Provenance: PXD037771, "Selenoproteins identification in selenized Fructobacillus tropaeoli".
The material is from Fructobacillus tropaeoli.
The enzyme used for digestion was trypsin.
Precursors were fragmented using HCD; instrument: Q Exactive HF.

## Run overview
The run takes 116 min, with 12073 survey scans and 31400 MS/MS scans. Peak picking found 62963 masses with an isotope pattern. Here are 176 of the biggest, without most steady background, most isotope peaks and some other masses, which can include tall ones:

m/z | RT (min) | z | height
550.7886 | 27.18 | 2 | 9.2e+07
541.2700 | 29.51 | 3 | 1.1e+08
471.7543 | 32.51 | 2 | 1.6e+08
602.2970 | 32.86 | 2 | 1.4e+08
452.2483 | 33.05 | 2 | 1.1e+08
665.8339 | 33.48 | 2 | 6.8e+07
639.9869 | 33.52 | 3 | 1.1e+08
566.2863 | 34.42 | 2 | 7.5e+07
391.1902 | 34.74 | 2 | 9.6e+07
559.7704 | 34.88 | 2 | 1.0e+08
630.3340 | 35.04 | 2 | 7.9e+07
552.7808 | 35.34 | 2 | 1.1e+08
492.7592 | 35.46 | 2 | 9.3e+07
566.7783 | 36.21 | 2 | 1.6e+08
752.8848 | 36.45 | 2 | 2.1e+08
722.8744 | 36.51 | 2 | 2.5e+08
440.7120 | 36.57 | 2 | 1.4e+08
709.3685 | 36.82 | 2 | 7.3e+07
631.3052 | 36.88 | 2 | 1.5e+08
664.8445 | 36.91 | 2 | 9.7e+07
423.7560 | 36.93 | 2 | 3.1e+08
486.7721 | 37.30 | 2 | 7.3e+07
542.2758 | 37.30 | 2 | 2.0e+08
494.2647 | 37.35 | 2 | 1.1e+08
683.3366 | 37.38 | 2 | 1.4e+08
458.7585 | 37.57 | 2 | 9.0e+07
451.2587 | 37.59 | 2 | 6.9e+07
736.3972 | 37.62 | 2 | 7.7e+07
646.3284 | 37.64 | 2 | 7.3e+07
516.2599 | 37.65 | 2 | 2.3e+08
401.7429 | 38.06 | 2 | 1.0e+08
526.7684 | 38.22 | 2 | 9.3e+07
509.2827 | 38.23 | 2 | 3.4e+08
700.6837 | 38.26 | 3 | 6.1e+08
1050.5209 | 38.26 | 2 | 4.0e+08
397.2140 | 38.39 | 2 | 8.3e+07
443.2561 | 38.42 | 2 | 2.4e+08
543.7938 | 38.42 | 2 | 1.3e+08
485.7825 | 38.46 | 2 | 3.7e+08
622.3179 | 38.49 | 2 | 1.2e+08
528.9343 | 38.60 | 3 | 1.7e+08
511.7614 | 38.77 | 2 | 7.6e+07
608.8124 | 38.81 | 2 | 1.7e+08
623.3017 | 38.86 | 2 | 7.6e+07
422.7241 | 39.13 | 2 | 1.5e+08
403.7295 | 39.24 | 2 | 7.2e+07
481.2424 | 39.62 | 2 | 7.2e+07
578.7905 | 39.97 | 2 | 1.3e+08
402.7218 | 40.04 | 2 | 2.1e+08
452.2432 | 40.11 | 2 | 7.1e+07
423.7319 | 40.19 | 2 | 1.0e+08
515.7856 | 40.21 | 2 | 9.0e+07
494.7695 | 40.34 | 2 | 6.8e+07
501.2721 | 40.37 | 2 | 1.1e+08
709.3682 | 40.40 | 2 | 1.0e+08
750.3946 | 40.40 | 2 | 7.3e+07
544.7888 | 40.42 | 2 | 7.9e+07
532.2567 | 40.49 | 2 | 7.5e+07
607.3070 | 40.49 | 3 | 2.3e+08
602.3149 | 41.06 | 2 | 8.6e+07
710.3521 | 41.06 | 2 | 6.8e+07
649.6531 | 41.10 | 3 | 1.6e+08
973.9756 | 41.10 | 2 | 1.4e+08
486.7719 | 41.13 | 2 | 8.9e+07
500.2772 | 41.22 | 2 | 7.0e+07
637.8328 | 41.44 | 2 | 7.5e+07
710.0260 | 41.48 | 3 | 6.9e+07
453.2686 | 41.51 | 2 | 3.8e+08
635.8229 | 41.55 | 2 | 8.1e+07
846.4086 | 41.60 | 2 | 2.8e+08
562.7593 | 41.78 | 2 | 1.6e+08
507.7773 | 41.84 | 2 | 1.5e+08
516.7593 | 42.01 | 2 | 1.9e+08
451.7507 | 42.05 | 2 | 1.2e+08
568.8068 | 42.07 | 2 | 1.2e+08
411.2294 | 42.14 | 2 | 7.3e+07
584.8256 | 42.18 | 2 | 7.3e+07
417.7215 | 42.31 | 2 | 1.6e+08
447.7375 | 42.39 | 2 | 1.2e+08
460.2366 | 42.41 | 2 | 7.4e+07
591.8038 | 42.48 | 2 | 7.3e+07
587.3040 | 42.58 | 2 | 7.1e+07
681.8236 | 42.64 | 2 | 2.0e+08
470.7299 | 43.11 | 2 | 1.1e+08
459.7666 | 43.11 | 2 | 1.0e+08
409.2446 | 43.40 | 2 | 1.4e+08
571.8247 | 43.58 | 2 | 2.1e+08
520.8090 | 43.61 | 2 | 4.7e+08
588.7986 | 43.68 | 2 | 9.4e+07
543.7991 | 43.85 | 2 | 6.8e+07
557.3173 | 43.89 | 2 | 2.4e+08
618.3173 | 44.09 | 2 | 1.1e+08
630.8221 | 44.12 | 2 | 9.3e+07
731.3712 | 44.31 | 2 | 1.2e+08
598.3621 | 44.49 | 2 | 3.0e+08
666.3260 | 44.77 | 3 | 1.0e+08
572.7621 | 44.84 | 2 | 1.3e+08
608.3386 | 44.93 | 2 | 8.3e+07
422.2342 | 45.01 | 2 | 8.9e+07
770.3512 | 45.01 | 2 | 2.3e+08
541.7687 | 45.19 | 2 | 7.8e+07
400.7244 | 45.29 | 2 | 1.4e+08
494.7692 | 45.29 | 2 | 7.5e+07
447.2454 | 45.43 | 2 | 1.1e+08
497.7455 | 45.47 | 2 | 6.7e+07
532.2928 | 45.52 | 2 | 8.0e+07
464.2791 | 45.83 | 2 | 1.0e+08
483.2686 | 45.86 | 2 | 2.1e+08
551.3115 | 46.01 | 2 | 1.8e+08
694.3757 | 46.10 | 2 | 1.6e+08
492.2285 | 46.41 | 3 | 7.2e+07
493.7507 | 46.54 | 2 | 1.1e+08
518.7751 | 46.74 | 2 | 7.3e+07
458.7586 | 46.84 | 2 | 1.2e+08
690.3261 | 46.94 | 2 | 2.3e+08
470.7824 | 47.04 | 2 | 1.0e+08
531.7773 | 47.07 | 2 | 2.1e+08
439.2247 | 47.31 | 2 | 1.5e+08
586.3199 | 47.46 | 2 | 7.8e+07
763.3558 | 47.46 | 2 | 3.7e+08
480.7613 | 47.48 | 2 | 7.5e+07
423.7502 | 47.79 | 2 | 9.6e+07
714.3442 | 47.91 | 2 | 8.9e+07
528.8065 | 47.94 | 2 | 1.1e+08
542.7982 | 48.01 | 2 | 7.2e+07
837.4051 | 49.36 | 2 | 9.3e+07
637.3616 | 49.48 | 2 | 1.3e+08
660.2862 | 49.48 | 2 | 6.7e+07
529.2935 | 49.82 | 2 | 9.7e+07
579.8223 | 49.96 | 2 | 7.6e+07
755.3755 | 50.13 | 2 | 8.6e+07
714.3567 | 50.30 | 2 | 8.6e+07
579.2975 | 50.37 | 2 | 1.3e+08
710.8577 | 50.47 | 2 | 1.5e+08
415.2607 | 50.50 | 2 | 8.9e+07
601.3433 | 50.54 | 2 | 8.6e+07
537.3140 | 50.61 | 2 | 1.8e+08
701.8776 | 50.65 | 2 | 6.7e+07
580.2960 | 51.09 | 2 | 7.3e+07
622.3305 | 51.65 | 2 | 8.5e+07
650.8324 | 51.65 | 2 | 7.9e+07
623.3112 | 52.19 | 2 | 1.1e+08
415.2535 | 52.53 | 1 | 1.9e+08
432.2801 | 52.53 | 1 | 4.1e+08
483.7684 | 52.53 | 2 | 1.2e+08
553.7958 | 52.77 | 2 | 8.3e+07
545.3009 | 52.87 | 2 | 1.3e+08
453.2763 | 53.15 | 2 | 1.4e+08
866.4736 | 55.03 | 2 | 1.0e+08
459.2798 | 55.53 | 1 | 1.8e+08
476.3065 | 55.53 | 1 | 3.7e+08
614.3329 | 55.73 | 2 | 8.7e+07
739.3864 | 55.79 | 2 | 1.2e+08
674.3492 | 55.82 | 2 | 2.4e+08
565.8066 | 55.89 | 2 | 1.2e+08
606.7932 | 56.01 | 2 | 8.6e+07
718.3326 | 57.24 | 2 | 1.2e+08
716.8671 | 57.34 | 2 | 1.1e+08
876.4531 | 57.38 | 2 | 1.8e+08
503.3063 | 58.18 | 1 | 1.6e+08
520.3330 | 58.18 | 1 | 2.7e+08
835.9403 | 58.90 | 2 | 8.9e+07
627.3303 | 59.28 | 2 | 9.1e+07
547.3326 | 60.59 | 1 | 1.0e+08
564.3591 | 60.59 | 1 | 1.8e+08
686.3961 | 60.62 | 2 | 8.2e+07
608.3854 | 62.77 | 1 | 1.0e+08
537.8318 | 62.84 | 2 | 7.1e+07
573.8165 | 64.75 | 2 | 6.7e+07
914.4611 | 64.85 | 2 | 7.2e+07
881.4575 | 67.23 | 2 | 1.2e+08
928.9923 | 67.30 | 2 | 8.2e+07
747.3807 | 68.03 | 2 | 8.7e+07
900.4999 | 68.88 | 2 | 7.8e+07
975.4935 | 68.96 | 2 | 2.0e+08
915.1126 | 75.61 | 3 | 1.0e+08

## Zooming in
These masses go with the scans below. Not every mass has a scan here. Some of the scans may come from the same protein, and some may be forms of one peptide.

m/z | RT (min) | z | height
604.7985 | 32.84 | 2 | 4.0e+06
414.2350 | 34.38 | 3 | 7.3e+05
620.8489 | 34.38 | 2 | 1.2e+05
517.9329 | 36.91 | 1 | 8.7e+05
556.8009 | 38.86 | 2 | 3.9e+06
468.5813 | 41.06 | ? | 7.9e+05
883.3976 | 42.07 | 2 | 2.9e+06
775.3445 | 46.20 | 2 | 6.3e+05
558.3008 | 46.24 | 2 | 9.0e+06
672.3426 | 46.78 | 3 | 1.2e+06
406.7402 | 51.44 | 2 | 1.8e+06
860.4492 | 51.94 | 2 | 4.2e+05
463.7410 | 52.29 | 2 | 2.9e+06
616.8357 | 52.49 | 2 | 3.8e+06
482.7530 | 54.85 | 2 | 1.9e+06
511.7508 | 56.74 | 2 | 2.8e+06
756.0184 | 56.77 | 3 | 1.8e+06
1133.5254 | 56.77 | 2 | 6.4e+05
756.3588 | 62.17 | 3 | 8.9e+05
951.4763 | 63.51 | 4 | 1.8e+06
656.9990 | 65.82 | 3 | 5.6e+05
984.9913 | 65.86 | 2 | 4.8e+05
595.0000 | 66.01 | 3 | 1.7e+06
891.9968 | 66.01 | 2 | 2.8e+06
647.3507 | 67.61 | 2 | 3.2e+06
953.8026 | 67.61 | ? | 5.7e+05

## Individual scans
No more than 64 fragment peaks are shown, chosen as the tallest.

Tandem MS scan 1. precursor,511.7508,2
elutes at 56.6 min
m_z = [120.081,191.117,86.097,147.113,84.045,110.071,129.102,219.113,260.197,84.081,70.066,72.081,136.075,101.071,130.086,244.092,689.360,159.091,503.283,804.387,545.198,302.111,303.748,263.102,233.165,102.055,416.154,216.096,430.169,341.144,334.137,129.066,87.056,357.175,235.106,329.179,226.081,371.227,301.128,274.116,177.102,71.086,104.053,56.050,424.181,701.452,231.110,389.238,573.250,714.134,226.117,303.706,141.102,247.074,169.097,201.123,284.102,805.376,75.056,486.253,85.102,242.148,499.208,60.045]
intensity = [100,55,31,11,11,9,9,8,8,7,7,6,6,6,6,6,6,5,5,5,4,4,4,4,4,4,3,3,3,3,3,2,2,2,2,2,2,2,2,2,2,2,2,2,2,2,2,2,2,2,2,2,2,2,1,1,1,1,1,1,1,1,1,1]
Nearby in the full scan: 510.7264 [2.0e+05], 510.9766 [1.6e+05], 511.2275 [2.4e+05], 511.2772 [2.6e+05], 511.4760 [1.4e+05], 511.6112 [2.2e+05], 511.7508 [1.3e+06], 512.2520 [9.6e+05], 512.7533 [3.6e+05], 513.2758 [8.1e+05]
Assigned peaks: 84.05 Imm-E-H2O, 84.08 Imm-K-NH3, 86.10 Imm-L/I, 87.06 Imm-N, 102.06 Imm-E, 120.08 Imm-F, 129.10 y1-H2O, 130.09 y1-NH3, 147.11 y1, 159.09 Imm-W, 191.12 a2, 216.10 int(NE-CO), 219.11 b2, 226.08 int(NE-H2O), 235.11 int(FD-CO), 244.09 int(NE), 260.20 y2, 263.10 int(FD), 274.12 int(DW-CO), 301.13 int(WN), 302.11 int(DW), 334.14 b3, 357.18 int(NEL), 371.23 y3-H2O, 389.24 y3, 416.15 int(DWN), 430.17 int(WNE), 486.25 y4-NH3, 503.28 y4, 545.20 int(DWNE), 689.36 y5, 804.39 y6
Candidate: AFDWNELK (confidence 0.99)

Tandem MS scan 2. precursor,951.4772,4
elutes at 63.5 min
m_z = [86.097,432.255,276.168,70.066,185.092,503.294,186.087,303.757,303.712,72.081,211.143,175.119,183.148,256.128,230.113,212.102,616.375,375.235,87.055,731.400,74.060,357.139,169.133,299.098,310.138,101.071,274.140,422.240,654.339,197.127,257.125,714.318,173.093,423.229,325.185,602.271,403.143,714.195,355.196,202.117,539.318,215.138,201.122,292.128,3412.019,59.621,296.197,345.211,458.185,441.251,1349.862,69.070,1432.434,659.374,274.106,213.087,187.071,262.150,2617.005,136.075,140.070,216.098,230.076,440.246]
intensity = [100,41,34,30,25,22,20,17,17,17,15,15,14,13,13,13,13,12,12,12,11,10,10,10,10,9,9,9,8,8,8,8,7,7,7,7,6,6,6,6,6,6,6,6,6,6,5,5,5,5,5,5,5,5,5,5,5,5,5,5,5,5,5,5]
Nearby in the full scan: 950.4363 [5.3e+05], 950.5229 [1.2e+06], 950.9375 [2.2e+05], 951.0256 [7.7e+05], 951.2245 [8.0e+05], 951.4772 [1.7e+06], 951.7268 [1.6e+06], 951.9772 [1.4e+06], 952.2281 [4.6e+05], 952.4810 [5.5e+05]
Assigned peaks: no ion series assigned
Candidate: no confident match

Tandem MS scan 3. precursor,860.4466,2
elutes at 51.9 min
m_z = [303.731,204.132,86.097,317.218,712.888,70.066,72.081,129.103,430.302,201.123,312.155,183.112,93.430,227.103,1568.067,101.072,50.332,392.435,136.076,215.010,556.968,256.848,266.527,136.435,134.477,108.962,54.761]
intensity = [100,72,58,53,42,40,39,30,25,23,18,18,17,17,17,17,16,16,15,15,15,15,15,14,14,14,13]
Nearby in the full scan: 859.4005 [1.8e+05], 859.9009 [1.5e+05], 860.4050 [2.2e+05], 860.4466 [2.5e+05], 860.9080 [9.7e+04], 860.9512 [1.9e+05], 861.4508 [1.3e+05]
Assigned peaks: 72.08 Imm-V, 86.10 Imm-L/I, 101.07 Imm-Q, 129.10 y1-H2O, 136.08 Imm-Y, 183.11 b2-H2O, 201.12 b2, 204.13 y2, 312.16 b3-H2O, 317.22 y3, 430.30 y4
Candidate: LSEADQQQYQVILGK (confidence 0.90)

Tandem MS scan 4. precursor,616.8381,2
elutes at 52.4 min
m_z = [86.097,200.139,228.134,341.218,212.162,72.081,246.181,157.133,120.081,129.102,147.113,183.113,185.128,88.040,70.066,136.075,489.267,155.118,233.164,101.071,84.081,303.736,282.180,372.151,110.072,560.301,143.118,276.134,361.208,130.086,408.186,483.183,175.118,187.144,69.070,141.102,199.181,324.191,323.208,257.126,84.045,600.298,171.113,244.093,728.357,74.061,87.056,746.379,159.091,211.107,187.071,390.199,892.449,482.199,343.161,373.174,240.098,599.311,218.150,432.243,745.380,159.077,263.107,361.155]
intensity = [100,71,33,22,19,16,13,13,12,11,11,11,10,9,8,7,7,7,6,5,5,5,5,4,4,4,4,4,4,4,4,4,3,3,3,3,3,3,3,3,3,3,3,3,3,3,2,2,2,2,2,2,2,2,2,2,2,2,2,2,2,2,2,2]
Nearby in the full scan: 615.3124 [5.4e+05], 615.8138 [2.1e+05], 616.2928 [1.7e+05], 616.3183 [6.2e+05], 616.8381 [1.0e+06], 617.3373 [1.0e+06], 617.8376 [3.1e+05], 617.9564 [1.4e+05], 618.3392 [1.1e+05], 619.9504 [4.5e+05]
Assigned peaks: 72.08 Imm-V, 84.05 Imm-Q-NH3, 84.08 Imm-K-NH3, 86.10 Imm-L/I, 87.06 a1, 88.04 Imm-D, 101.07 Imm-Q, 120.08 Imm-F, 129.10 y1-H2O, 130.09 y1-NH3, 147.11 y1, 159.08 int(AD-CO), 187.07 int(AD), 200.14 a2, 211.11 b2-NH3, 228.13 b2, 244.09 int(GAD), 246.18 y2, 257.13 int(QQ), 276.13 int(FQ), 323.21 b3-H2O, 324.19 b3-NH3, 341.22 b3, 343.16 int(GADV), 361.21 y3, 372.15 int(QGAD), 432.24 y4, 489.27 y5, 600.30 y6-NH3, 728.36 y7-NH3, 745.38 y7, 892.45 y8
Candidate: NLLFQQGADVK (confidence 0.99)

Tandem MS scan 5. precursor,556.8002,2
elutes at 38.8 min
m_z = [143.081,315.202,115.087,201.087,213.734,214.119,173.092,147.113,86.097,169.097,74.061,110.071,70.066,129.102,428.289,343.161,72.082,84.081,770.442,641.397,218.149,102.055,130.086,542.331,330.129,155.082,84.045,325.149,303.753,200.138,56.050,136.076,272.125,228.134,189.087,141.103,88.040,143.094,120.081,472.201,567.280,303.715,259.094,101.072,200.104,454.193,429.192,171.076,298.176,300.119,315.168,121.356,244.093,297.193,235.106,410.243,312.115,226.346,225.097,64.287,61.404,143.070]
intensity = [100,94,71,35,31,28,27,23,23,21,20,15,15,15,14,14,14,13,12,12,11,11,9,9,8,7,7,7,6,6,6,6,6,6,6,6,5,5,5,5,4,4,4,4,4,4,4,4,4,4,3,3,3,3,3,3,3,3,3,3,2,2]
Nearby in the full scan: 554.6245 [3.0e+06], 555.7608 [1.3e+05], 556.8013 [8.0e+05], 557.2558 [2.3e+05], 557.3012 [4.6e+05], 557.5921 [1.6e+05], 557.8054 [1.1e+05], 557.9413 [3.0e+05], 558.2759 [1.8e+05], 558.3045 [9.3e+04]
Assigned peaks: 70.07 Imm-P, 72.08 Imm-V, 84.05 Imm-E-H2O, 84.08 Imm-K-NH3, 86.10 Imm-L/I, 102.06 Imm-E, 115.09 a2, 129.10 y1-H2O, 130.09 y1-NH3, 141.10 int(PA-CO), 143.08 b2, 147.11 y1, 169.10 int(PA), 173.09 int(AE-CO), 200.14 y2-H2O, 201.09 int(AE), 214.12 b3, 218.15 y2, 228.13 int(NI), 259.09 int(EE), 272.13 int(AAE), 297.19 y3-H2O, 298.18 y3-NH3, 315.17 a4, 315.20 y3, 325.15 b4-H2O, 330.13 int(AEE), 343.16 b4, 428.29 y4, 454.19 b5-H2O, 472.20 b5, 542.33 y5, 641.40 y6, 770.44 y7
Candidate: AAAEEVNIPAK (confidence 0.99)

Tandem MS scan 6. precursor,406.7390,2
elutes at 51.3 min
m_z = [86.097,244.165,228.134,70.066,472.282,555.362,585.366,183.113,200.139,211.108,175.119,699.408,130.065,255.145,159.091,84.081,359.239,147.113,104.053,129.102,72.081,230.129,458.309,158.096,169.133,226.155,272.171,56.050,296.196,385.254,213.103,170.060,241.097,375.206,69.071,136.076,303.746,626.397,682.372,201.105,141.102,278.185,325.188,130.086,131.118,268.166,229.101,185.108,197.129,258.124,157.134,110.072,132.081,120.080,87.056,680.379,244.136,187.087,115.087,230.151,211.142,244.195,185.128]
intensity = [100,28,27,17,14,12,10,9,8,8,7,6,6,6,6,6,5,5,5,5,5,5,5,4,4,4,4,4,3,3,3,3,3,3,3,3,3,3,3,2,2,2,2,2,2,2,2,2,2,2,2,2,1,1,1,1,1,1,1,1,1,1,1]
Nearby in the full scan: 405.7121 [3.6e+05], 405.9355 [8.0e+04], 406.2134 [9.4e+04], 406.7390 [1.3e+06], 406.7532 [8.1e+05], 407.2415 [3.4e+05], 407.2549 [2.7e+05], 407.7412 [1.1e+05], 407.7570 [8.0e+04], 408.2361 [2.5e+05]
Assigned peaks: 70.07 Imm-P, 84.08 Imm-K-NH3, 86.10 Imm-L/I, 87.06 Imm-N, 104.05 Imm-M, 129.10 y1-H2O, 130.09 y1-NH3, 147.11 y1, 200.14 a2, 201.11 int(PM-CO), 211.11 b2-NH3, 211.14 int(LP), 226.16 y2-H2O, 228.13 b2, 229.10 int(PM), 244.17 y2, 325.19 int(NLP), 375.21 y3, 682.37 y6-NH3
Candidate: LNLPMPK (confidence 0.85)

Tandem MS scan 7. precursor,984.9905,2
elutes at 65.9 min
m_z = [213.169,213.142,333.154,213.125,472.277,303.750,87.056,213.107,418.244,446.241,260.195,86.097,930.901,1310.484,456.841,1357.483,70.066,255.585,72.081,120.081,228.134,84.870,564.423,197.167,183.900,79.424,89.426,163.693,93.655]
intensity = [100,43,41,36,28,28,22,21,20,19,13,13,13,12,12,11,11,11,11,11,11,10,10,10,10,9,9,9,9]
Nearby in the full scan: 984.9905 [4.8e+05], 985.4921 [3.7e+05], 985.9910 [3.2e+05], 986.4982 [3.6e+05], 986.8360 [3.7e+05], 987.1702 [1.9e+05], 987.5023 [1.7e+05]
Assigned peaks: 70.07 Imm-P, 72.08 Imm-V, 86.10 Imm-L/I, 87.06 Imm-N, 120.08 Imm-F, 260.20 y2, 333.15 b3, 418.24 a4, 446.24 b4, 472.28 y4
Candidate: AFNLMVSTINENYPDLK (confidence 0.90)

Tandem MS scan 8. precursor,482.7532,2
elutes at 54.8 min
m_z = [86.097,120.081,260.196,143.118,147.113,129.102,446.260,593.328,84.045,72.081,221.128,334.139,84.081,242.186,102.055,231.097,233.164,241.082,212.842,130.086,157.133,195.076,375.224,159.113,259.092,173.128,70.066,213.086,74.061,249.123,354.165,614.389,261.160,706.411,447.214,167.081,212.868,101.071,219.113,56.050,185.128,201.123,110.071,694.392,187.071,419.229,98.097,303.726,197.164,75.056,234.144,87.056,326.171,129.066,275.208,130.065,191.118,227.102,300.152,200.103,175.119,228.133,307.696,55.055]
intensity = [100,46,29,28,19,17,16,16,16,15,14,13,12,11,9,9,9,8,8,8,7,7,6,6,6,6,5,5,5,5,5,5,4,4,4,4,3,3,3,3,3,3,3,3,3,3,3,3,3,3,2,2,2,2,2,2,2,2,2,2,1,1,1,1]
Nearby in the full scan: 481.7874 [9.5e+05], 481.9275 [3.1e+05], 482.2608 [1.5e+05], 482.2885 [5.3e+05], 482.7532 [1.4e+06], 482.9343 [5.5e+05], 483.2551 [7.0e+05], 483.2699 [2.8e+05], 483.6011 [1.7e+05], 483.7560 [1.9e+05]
Assigned peaks: 84.05 Imm-E-H2O, 84.08 Imm-K-NH3, 86.10 Imm-L/I, 102.06 a1, 120.08 Imm-F, 129.10 y1-H2O, 130.09 y1-NH3, 147.11 y1, 187.07 int(AD), 191.12 int(FA-CO), 219.11 int(FA), 231.10 a2, 233.16 int(LF-CO), 241.08 b2-H2O, 242.19 y2-H2O, 259.09 b2, 260.20 y2, 261.16 int(LF), 300.15 int(ADL), 334.14 int(FAD), 354.17 b3-H2O, 375.22 y3, 446.26 y4, 593.33 y5, 706.41 y6
Candidate: EELFADLK (confidence 0.99)

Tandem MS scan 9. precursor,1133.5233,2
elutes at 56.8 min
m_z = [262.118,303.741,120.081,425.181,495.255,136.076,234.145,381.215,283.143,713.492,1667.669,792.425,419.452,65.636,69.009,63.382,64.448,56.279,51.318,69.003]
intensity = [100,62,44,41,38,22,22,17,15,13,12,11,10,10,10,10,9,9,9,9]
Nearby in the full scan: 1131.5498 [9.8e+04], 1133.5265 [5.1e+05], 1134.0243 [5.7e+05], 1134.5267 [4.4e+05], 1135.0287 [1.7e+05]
Assigned peaks: 120.08 Imm-F, 136.08 Imm-Y, 234.15 y2, 262.12 b2, 381.22 y3, 425.18 b3, 495.26 y4, 792.43 y7
Candidate: FNYFTADSSAQQNPTVNFSK (confidence 0.90)

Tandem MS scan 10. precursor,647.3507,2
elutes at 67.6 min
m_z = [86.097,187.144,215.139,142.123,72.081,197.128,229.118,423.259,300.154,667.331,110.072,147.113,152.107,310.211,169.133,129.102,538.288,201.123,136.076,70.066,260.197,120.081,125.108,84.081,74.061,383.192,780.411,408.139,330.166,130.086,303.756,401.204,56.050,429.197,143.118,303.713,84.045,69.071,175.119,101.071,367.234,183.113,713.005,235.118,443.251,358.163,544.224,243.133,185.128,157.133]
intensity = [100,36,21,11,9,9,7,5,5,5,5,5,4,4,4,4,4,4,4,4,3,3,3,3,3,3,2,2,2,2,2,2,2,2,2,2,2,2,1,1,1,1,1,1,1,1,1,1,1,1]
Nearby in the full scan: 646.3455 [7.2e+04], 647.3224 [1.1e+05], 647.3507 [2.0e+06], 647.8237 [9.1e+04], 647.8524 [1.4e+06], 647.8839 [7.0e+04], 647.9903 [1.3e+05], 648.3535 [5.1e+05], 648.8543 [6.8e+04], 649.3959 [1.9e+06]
Assigned peaks: 74.06 Imm-T, 84.05 Imm-E-H2O, 84.08 Imm-K-NH3, 86.10 Imm-L/I, 129.10 y1-H2O, 130.09 y1-NH3, 136.08 Imm-Y, 147.11 y1, 157.13 int(AI-CO), 185.13 int(AI), 187.14 a2, 197.13 b2-H2O, 201.12 int(ID-CO), 215.14 b2, 229.12 int(ID), 243.13 int(IE), 260.20 y2, 300.15 int(IDA), 310.21 b3-H2O, 330.17 int(TID), 358.16 int(IED), 401.20 int(TIDA), 408.14 int(EDY), 423.26 y3, 429.20 int(DAIE), 443.25 b4, 538.29 y4, 667.33 y5, 780.41 y6
Candidate: LTIDAIEDYLK (confidence 0.99)

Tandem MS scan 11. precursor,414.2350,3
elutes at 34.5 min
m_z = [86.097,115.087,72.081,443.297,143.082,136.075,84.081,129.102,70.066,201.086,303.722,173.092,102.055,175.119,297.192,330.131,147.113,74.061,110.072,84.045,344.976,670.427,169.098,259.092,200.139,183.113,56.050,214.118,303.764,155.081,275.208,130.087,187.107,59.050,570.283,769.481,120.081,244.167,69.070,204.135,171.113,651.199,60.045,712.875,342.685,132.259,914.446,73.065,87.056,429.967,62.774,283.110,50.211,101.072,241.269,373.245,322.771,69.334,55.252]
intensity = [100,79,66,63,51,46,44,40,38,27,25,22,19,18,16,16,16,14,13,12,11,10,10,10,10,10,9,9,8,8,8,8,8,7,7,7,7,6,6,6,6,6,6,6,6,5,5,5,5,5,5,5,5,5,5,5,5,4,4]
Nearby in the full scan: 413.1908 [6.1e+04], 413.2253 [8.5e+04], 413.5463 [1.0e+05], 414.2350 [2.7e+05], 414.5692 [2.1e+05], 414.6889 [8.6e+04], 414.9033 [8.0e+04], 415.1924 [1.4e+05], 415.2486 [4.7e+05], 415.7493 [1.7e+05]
Compared with scan 5, the neutral mass is about 128.10 Da heavier. The peaks in common include scan 5's b2, b3 and y1. Shifted by that mass: that scan's y3 to 443.30 (y4 here), y5 to 670.43 (y6 here), y6 to 769.48 (y7 here).
Assigned peaks: 70.07 Imm-P, 72.08 Imm-V, 74.06 y1++, 84.05 Imm-E-H2O, 84.08 Imm-K-NH3, 86.10 Imm-L/I, 87.06 Imm-N, 102.06 Imm-E, 115.09 a2, 129.10 y1-H2O, 130.09 y1-NH3, 143.08 b2, 147.11 y1, 169.10 int(PA), 173.09 int(AE-CO), 200.14 int(AK), 201.09 int(AE), 214.12 b3, 259.09 int(EE), 275.21 y2, 297.19 int(PAK), 330.13 int(AEE), 443.30 y4, 670.43 y6, 769.48 y7
Candidate: AAAEEVNIPAKK (confidence 0.99)

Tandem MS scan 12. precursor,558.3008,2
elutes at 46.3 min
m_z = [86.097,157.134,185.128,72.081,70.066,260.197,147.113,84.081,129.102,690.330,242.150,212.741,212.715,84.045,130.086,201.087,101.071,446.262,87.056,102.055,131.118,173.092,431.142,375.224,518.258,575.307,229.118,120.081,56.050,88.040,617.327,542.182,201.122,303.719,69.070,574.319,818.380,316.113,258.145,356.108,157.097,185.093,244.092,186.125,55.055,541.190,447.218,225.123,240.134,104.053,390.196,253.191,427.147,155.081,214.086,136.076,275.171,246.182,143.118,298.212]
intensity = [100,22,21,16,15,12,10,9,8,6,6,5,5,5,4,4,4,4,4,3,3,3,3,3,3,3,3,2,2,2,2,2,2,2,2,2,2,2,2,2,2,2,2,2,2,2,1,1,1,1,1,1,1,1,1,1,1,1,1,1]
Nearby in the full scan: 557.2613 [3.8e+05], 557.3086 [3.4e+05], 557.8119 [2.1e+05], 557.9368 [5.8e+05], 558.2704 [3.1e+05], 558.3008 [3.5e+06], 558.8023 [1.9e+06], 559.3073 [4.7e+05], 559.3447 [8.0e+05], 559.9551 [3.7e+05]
Assigned peaks: 84.05 Imm-E-H2O, 84.08 Imm-K-NH3, 86.10 Imm-L/I, 88.04 Imm-D, 101.07 Imm-Q, 102.06 Imm-E, 129.10 y1-H2O, 130.09 y1-NH3, 147.11 y1, 157.13 a2, 173.09 int(EA-CO), 185.13 b2, 201.09 int(EA), 201.12 int(DL-CO), 229.12 int(DL), 242.15 int(IQ), 244.09 int(QD), 260.20 y2, 298.21 b3, 316.11 int(DEA), 375.22 y3, 431.14 int(DEAD), 446.26 y4, 575.31 y5, 690.33 y6
Candidate: LAIQDEADLK (confidence 0.99)

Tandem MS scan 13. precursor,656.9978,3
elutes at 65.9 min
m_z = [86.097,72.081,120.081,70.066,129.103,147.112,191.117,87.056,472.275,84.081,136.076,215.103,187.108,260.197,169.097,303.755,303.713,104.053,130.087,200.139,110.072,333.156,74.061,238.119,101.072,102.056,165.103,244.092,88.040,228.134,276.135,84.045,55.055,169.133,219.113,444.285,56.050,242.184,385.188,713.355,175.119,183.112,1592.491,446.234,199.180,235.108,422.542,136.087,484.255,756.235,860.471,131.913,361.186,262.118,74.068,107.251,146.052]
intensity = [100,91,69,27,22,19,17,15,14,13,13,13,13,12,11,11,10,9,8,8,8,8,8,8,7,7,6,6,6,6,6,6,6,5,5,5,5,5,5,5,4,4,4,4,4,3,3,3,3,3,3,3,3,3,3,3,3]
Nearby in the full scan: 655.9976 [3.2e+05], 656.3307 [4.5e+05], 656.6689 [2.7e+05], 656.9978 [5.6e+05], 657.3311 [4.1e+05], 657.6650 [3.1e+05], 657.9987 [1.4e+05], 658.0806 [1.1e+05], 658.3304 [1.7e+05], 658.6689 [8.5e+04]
Same neutral mass as scan 7, in a different charge state and at about the same time. Recurring here: that scan's b3, b4, y2 and y4.
Assigned peaks: 70.07 Imm-P, 72.08 Imm-V, 74.06 y1++, 84.05 Imm-E-H2O, 84.08 Imm-K-NH3, 86.10 Imm-L/I, 87.06 Imm-N, 88.04 Imm-D, 102.06 Imm-E, 104.05 Imm-M, 120.08 Imm-F, 129.10 y1-H2O, 130.09 y1-NH3, 136.08 Imm-Y, 147.11 y1, 169.10 int(VS-H2O), 187.11 int(VS), 191.12 a2, 200.14 int(NL-CO), 219.11 b2, 228.13 int(NL), 242.18 y2-H2O, 244.09 int(NE), 260.20 y2, 262.12 int(FN), 333.16 b3, 446.23 b4, 472.28 y4
Candidate: AFNLMVSTINENYPDLK (confidence 0.90)

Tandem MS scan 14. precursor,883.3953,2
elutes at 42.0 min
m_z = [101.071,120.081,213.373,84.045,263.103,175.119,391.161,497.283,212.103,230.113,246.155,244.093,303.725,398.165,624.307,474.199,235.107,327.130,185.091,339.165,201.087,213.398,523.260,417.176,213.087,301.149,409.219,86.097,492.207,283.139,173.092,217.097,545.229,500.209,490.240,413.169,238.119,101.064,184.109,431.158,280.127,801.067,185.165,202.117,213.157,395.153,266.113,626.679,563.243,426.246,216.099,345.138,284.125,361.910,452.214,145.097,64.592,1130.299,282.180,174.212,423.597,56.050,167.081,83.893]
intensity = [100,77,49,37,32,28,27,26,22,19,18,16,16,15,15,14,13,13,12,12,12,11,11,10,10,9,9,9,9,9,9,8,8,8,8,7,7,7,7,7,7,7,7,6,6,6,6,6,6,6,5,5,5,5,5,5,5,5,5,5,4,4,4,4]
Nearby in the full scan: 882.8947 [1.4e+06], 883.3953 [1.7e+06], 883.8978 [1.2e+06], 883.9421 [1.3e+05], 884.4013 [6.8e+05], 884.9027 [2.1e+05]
Assigned peaks: 84.05 Imm-E-H2O, 101.07 Imm-Q, 120.08 Imm-F, 175.12 y1, 235.11 a2, 246.16 y2, 263.10 b2, 283.14 int(QTA-H2O), 301.15 int(QTA), 327.13 int(DQT-H2O), 345.14 int(DQT), 391.16 b3, 409.22 y3, 474.20 b4-H2O, 492.21 b4, 523.26 y4, 545.23 b5-H2O, 563.24 b5, 624.31 y5
Candidate: FDQTAEASYQTNYAR via the M+1 peak (confidence 0.99)

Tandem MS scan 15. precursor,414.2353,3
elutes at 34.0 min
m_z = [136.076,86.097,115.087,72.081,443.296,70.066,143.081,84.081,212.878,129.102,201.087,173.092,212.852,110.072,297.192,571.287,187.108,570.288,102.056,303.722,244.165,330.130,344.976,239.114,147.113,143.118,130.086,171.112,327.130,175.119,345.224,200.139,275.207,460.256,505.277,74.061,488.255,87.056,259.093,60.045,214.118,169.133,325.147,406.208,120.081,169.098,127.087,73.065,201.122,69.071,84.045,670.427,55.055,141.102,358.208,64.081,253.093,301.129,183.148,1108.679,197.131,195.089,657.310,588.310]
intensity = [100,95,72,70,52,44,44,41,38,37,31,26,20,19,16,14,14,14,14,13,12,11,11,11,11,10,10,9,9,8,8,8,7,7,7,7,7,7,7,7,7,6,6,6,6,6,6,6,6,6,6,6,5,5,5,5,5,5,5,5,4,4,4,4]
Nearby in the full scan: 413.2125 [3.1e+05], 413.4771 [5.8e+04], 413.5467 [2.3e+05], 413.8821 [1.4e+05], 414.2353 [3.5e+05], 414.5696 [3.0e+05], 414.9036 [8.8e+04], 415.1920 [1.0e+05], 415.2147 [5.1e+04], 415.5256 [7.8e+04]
The same precursor as scan 11 and at about the same time. Recurring here: that scan's b2, b3, y1, y1++, y2, y4 and y6.
Assigned peaks: 70.07 Imm-P, 72.08 Imm-V, 74.06 y1++, 84.05 Imm-E-H2O, 84.08 Imm-K-NH3, 86.10 Imm-L/I, 87.06 Imm-N, 102.06 Imm-E, 115.09 a2, 129.10 y1-H2O, 130.09 y1-NH3, 143.08 b2, 147.11 y1, 214.12 b3, 275.21 y2, 297.19 int(PAK), 325.15 b4-H2O, 330.13 int(AEE), 443.30 y4, 670.43 y6
Candidate: AAAEEVNIPAKK (confidence 0.99)
Probably mixed in: KNYVYPDNPK, 3+, precursor 413.21. Ions: 244.17 y2, 358.21 y3, 406.21 b3, 505.28 b4, 570.29 y5

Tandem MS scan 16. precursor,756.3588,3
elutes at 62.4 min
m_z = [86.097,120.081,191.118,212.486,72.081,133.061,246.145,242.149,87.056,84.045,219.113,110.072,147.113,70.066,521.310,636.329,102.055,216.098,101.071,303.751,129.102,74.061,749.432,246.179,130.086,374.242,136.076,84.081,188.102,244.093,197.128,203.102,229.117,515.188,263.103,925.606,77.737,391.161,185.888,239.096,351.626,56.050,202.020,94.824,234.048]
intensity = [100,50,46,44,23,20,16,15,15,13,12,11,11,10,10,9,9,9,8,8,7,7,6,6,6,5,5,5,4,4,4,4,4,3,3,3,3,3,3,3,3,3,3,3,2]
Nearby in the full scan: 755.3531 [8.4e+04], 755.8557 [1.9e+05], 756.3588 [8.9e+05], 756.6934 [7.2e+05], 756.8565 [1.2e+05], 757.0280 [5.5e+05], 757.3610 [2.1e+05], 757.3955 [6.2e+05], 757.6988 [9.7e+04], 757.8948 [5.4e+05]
Assigned peaks: 72.08 Imm-V, 74.06 y1++, 84.05 Imm-E-H2O, 84.08 Imm-K-NH3, 86.10 Imm-L/I, 87.06 Imm-N, 102.06 Imm-E, 110.07 Imm-H, 120.08 Imm-F, 129.10 y1-H2O, 130.09 y1-NH3, 147.11 y1, 188.10 int(NT-CO), 191.12 a2, 216.10 int(NT), 219.11 b2, 229.12 int(ID), 244.09 int(NE), 246.18 y2, 263.10 int(FD), 374.24 y4, 391.16 int(DFGA), 515.19 int(DDFH), 521.31 y5, 636.33 y6, 749.43 y7
Candidate: AFDDFHVVNENTEIDFGAVK (confidence 0.90)

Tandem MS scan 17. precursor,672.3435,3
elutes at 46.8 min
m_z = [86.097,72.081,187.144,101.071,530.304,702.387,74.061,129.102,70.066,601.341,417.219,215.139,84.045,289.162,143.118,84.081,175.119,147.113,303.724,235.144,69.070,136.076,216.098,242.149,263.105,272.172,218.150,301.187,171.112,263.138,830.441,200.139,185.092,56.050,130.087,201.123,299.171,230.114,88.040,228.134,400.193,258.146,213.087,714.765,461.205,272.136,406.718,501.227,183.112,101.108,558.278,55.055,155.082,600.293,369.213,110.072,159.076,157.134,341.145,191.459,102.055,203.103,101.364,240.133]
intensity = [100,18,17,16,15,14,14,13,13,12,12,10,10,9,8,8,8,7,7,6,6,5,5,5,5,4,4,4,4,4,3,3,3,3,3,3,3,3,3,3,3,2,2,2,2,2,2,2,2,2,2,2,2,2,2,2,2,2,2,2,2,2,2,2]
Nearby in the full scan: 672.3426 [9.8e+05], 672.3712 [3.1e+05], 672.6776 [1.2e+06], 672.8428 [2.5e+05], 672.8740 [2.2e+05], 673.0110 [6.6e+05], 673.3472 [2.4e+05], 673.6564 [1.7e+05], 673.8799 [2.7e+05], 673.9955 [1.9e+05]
Assigned peaks: 72.08 Imm-V, 74.06 Imm-T, 84.05 Imm-E-H2O, 84.08 Imm-K-NH3, 86.10 Imm-L/I, 88.04 Imm-D, 101.07 Imm-Q, 101.11 a1, 102.06 Imm-E, 143.12 int(GI-CO), 159.08 int(TG), 171.11 int(GI), 175.12 y1, 185.09 b3-NH3++, 216.10 int(TGG), 228.13 int(GGI), 230.11 int(QT), 240.13 b2-H2O, 242.15 int(IQ), 258.15 b2, 272.14 y2-NH3, 289.16 y2, 299.17 int(GIQ), 400.19 y3-NH3, 406.72 y7-H2O++, 417.22 y3, 501.23 b4, 530.30 y4, 600.29 b5, 601.34 y5, 702.39 y6, 830.44 y7
Candidate: KEQDVDAATGGIQTALQNR (confidence 0.99)

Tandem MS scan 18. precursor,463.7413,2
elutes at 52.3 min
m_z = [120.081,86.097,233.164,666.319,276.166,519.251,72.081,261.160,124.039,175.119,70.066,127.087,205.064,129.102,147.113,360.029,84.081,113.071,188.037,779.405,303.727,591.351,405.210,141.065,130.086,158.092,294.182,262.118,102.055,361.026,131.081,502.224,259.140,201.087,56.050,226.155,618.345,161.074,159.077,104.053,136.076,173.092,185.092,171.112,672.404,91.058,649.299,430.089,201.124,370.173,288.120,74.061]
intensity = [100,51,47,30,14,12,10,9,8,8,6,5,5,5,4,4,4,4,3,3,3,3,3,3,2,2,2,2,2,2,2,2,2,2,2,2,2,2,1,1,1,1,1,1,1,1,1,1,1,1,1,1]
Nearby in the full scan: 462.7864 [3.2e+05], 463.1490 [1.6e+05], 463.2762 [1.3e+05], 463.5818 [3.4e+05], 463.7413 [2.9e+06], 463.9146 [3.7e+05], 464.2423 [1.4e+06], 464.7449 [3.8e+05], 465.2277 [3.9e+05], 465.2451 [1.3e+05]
Assigned peaks: 74.06 Imm-T, 86.10 Imm-L/I, 102.06 Imm-E, 120.08 Imm-F, 158.09 y1-NH3, 175.12 y1, 233.16 a2, 259.14 y2-NH3, 261.16 b2, 262.12 int(FN), 276.17 y2, 405.21 y3, 502.22 y4-NH3, 519.25 y4, 649.30 y5-NH3, 666.32 y5, 779.41 y6
Candidate: FLFNETR (confidence 0.99)

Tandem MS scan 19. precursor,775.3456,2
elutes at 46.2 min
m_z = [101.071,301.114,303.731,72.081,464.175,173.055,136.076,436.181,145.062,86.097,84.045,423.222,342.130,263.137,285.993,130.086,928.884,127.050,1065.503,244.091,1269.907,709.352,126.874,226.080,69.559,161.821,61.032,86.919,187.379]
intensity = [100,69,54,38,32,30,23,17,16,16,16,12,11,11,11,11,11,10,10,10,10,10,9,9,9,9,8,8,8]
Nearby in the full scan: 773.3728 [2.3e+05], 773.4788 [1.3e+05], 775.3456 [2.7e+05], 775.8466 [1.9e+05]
Assigned peaks: 72.08 Imm-V, 84.05 Imm-E-H2O, 101.07 Imm-Q, 130.09 y1-NH3, 136.08 Imm-Y, 145.06 a2, 173.06 b2, 244.09 int(DQ), 263.14 int(YV), 301.11 b3, 423.22 y3, 436.18 a4, 464.18 b4, 709.35 y6
Candidate: GDQYVYDGQTFEK (confidence 0.90)

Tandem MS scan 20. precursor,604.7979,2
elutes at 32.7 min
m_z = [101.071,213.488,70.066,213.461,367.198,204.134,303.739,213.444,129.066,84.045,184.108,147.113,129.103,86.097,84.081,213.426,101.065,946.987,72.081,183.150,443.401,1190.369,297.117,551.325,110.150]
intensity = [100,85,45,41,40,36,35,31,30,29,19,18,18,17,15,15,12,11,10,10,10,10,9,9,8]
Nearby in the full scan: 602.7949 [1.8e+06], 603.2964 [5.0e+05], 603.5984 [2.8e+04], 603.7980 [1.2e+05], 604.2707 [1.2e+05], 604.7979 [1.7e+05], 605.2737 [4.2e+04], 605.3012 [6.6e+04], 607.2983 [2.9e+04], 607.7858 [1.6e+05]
Assigned peaks: 84.05 Imm-E-H2O, 84.08 Imm-K-NH3, 86.10 Imm-L/I, 101.07 a2, 129.07 b2, 129.10 y1-H2O, 147.11 y1, 204.13 y2, 297.12 b4-NH3, 367.20 y3, 551.33 y5
Candidate: GAQGQESAIYGK (confidence 0.85)

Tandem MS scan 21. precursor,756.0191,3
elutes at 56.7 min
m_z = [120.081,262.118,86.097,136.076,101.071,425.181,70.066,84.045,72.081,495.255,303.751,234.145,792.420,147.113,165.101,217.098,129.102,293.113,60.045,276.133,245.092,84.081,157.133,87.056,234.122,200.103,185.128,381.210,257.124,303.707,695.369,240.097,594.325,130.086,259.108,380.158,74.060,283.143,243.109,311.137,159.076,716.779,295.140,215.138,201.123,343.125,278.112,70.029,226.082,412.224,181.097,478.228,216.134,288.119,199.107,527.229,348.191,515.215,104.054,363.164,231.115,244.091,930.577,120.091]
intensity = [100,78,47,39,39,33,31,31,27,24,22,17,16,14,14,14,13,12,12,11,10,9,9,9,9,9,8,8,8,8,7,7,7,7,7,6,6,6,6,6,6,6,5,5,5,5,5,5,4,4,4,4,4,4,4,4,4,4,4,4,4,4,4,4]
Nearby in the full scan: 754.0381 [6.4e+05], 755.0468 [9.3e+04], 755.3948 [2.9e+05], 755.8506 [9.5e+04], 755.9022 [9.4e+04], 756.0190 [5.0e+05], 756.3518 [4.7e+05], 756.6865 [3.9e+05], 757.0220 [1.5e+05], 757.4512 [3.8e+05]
Same neutral mass as scan 9, in a different charge state and at about the same time. Recurring here: scan 9's b2, b3, y2, y3, y4 and y7.
Assigned peaks: 60.05 Imm-S, 70.07 Imm-P, 72.08 Imm-V, 74.06 y1++, 84.05 Imm-Q-NH3, 84.08 Imm-K-NH3, 87.06 Imm-N, 101.07 Imm-Q, 120.08 Imm-F, 129.10 y1-H2O, 130.09 y1-NH3, 136.08 Imm-Y, 147.11 y1, 159.08 int(SA), 181.10 int(PT-H2O), 199.11 int(PT), 200.10 int(AQ), 201.12 int(TV), 216.13 y2-H2O, 234.12 a2, 234.15 y2, 243.11 int(QN), 245.09 b2-NH3, 257.12 int(QQ), 262.12 b2, 278.11 int(NY), 283.14 int(YF-CO), 288.12 int(TAD), 311.14 int(YF), 348.19 y6++, 381.21 y3, 425.18 b3, 478.23 y4-NH3, 495.26 y4, 594.33 y5, 695.37 y6, 792.42 y7
Candidate: FNYFTADSSAQQNPTVNFSK (confidence 0.90)

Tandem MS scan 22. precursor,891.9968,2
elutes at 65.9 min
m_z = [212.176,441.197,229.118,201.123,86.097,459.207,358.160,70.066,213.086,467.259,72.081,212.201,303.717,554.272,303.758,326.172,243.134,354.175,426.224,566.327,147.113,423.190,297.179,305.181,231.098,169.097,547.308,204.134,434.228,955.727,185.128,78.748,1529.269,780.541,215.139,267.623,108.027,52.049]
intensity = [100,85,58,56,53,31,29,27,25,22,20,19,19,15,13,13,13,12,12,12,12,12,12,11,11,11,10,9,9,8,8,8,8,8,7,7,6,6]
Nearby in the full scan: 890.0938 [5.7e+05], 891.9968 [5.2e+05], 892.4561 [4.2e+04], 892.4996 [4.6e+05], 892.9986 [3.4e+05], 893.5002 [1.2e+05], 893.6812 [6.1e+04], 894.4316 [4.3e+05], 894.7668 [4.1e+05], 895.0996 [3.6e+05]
Assigned peaks: 70.07 Imm-P, 72.08 Imm-V, 86.10 Imm-L/I, 147.11 y1, 169.10 int(PA), 201.12 a2, 204.13 y2, 213.09 int(ET-H2O), 215.14 int(TL), 229.12 b2, 231.10 int(ET), 243.13 int(LE), 305.18 y3, 354.18 int(PAGQ), 358.16 b3, 434.23 y4, 441.20 b4-H2O, 459.21 b4, 467.26 int(PAGQI), 547.31 y5, 566.33 int(PAGQIV)
Candidate: DLETLPAGQIVVLETGK (confidence 0.99)

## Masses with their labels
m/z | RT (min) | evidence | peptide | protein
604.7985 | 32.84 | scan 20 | GAQGQESAIYGK | Lipoprotein antigen LemA family (LemA) (A0ABN9YRD2)
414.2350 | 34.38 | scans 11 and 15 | AAAEEVNIPAKK | mRNA degradation ribonuclease J1/J2 (RnjA) (A0ABN9YNI2)
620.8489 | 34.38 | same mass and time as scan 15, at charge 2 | AAAEEVNIPAKK | mRNA degradation ribonuclease J1/J2 (RnjA) (A0ABN9YNI2)
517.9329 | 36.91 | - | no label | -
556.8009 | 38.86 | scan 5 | AAAEEVNIPAK | mRNA degradation ribonuclease J1/J2 (RnjA) (A0ABN9YNI2)
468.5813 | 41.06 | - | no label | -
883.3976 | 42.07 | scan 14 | FDQTAEASYQTNYAR via the M+1 peak | mRNA degradation ribonuclease J1/J2 (RnjA) (A0ABN9YNI2)
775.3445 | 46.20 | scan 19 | GDQYVYDGQTFEK | mRNA degradation ribonuclease J1/J2 (RnjA) (A0ABN9YNI2)
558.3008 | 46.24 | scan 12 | LAIQDEADLK | mRNA degradation ribonuclease J1/J2 (RnjA) (A0ABN9YNI2)
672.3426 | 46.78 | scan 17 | KEQDVDAATGGIQTALQNR | Lipoprotein antigen LemA family (LemA) (A0ABN9YRD2)
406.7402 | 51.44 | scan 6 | LNLPMPK | mRNA degradation ribonuclease J1/J2 (RnjA) (A0ABN9YNI2)
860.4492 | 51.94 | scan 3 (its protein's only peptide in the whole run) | LSEADQQQYQVILGK | Deoxyribodipyrimidine photo-lyase (A0A3F3HH02) (rests on one peptide)
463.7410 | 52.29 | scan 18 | FLFNETR | mRNA degradation ribonuclease J1/J2 (RnjA) (A0ABN9YNI2)
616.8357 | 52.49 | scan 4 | NLLFQQGADVK | mRNA degradation ribonuclease J1/J2 (RnjA) (A0ABN9YNI2)
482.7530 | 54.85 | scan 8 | EELFADLK | mRNA degradation ribonuclease J1/J2 (RnjA) (A0ABN9YNI2)
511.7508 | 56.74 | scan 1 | AFDWNELK | mRNA degradation ribonuclease J1/J2 (RnjA) (A0ABN9YNI2)
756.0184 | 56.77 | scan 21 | FNYFTADSSAQQNPTVNFSK | Lipoprotein antigen LemA family (LemA) (A0ABN9YRD2)
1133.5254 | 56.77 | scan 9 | FNYFTADSSAQQNPTVNFSK | Lipoprotein antigen LemA family (LemA) (A0ABN9YRD2)
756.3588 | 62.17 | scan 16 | AFDDFHVVNENTEIDFGAVK | mRNA degradation ribonuclease J1/J2 (RnjA) (A0ABN9YNI2)
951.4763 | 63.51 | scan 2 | no label | -
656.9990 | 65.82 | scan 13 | AFNLMVSTINENYPDLK | Lipoprotein antigen LemA family (LemA) (A0ABN9YRD2)
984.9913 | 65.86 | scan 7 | AFNLMVSTINENYPDLK | Lipoprotein antigen LemA family (LemA) (A0ABN9YRD2)
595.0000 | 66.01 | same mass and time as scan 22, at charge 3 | DLETLPAGQIVVLETGK | mRNA degradation ribonuclease J1/J2 (RnjA) (A0ABN9YNI2)
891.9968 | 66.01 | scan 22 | DLETLPAGQIVVLETGK | mRNA degradation ribonuclease J1/J2 (RnjA) (A0ABN9YNI2)
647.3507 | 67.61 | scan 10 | LTIDAIEDYLK | mRNA degradation ribonuclease J1/J2 (RnjA) (A0ABN9YNI2)
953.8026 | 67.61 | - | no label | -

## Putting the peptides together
- Scans 1, 4, 5, 6, 8, 10, 11, 12, 14, 15, 16, 18, 19 and 22: 13 peptides of mRNA degradation ribonuclease J1/J2 (RnjA) (R53137_KAKDMLNK_00523, A0ABN9YNI2). These scans cover residues 101-130, 163-177, 271-302, 348-358, 402-413, 420-432, 508-518, 522-529 and 539-545 of its 633 residues.
- Scans 7, 9, 13, 17, 20 and 21: 4 peptides of Lipoprotein antigen LemA family (LemA) (R53137_KAKDMLNK_00781, A0ABN9YRD2). These scans cover residues 43-61, 74-85, 119-135 and 189-208 of its 208 residues.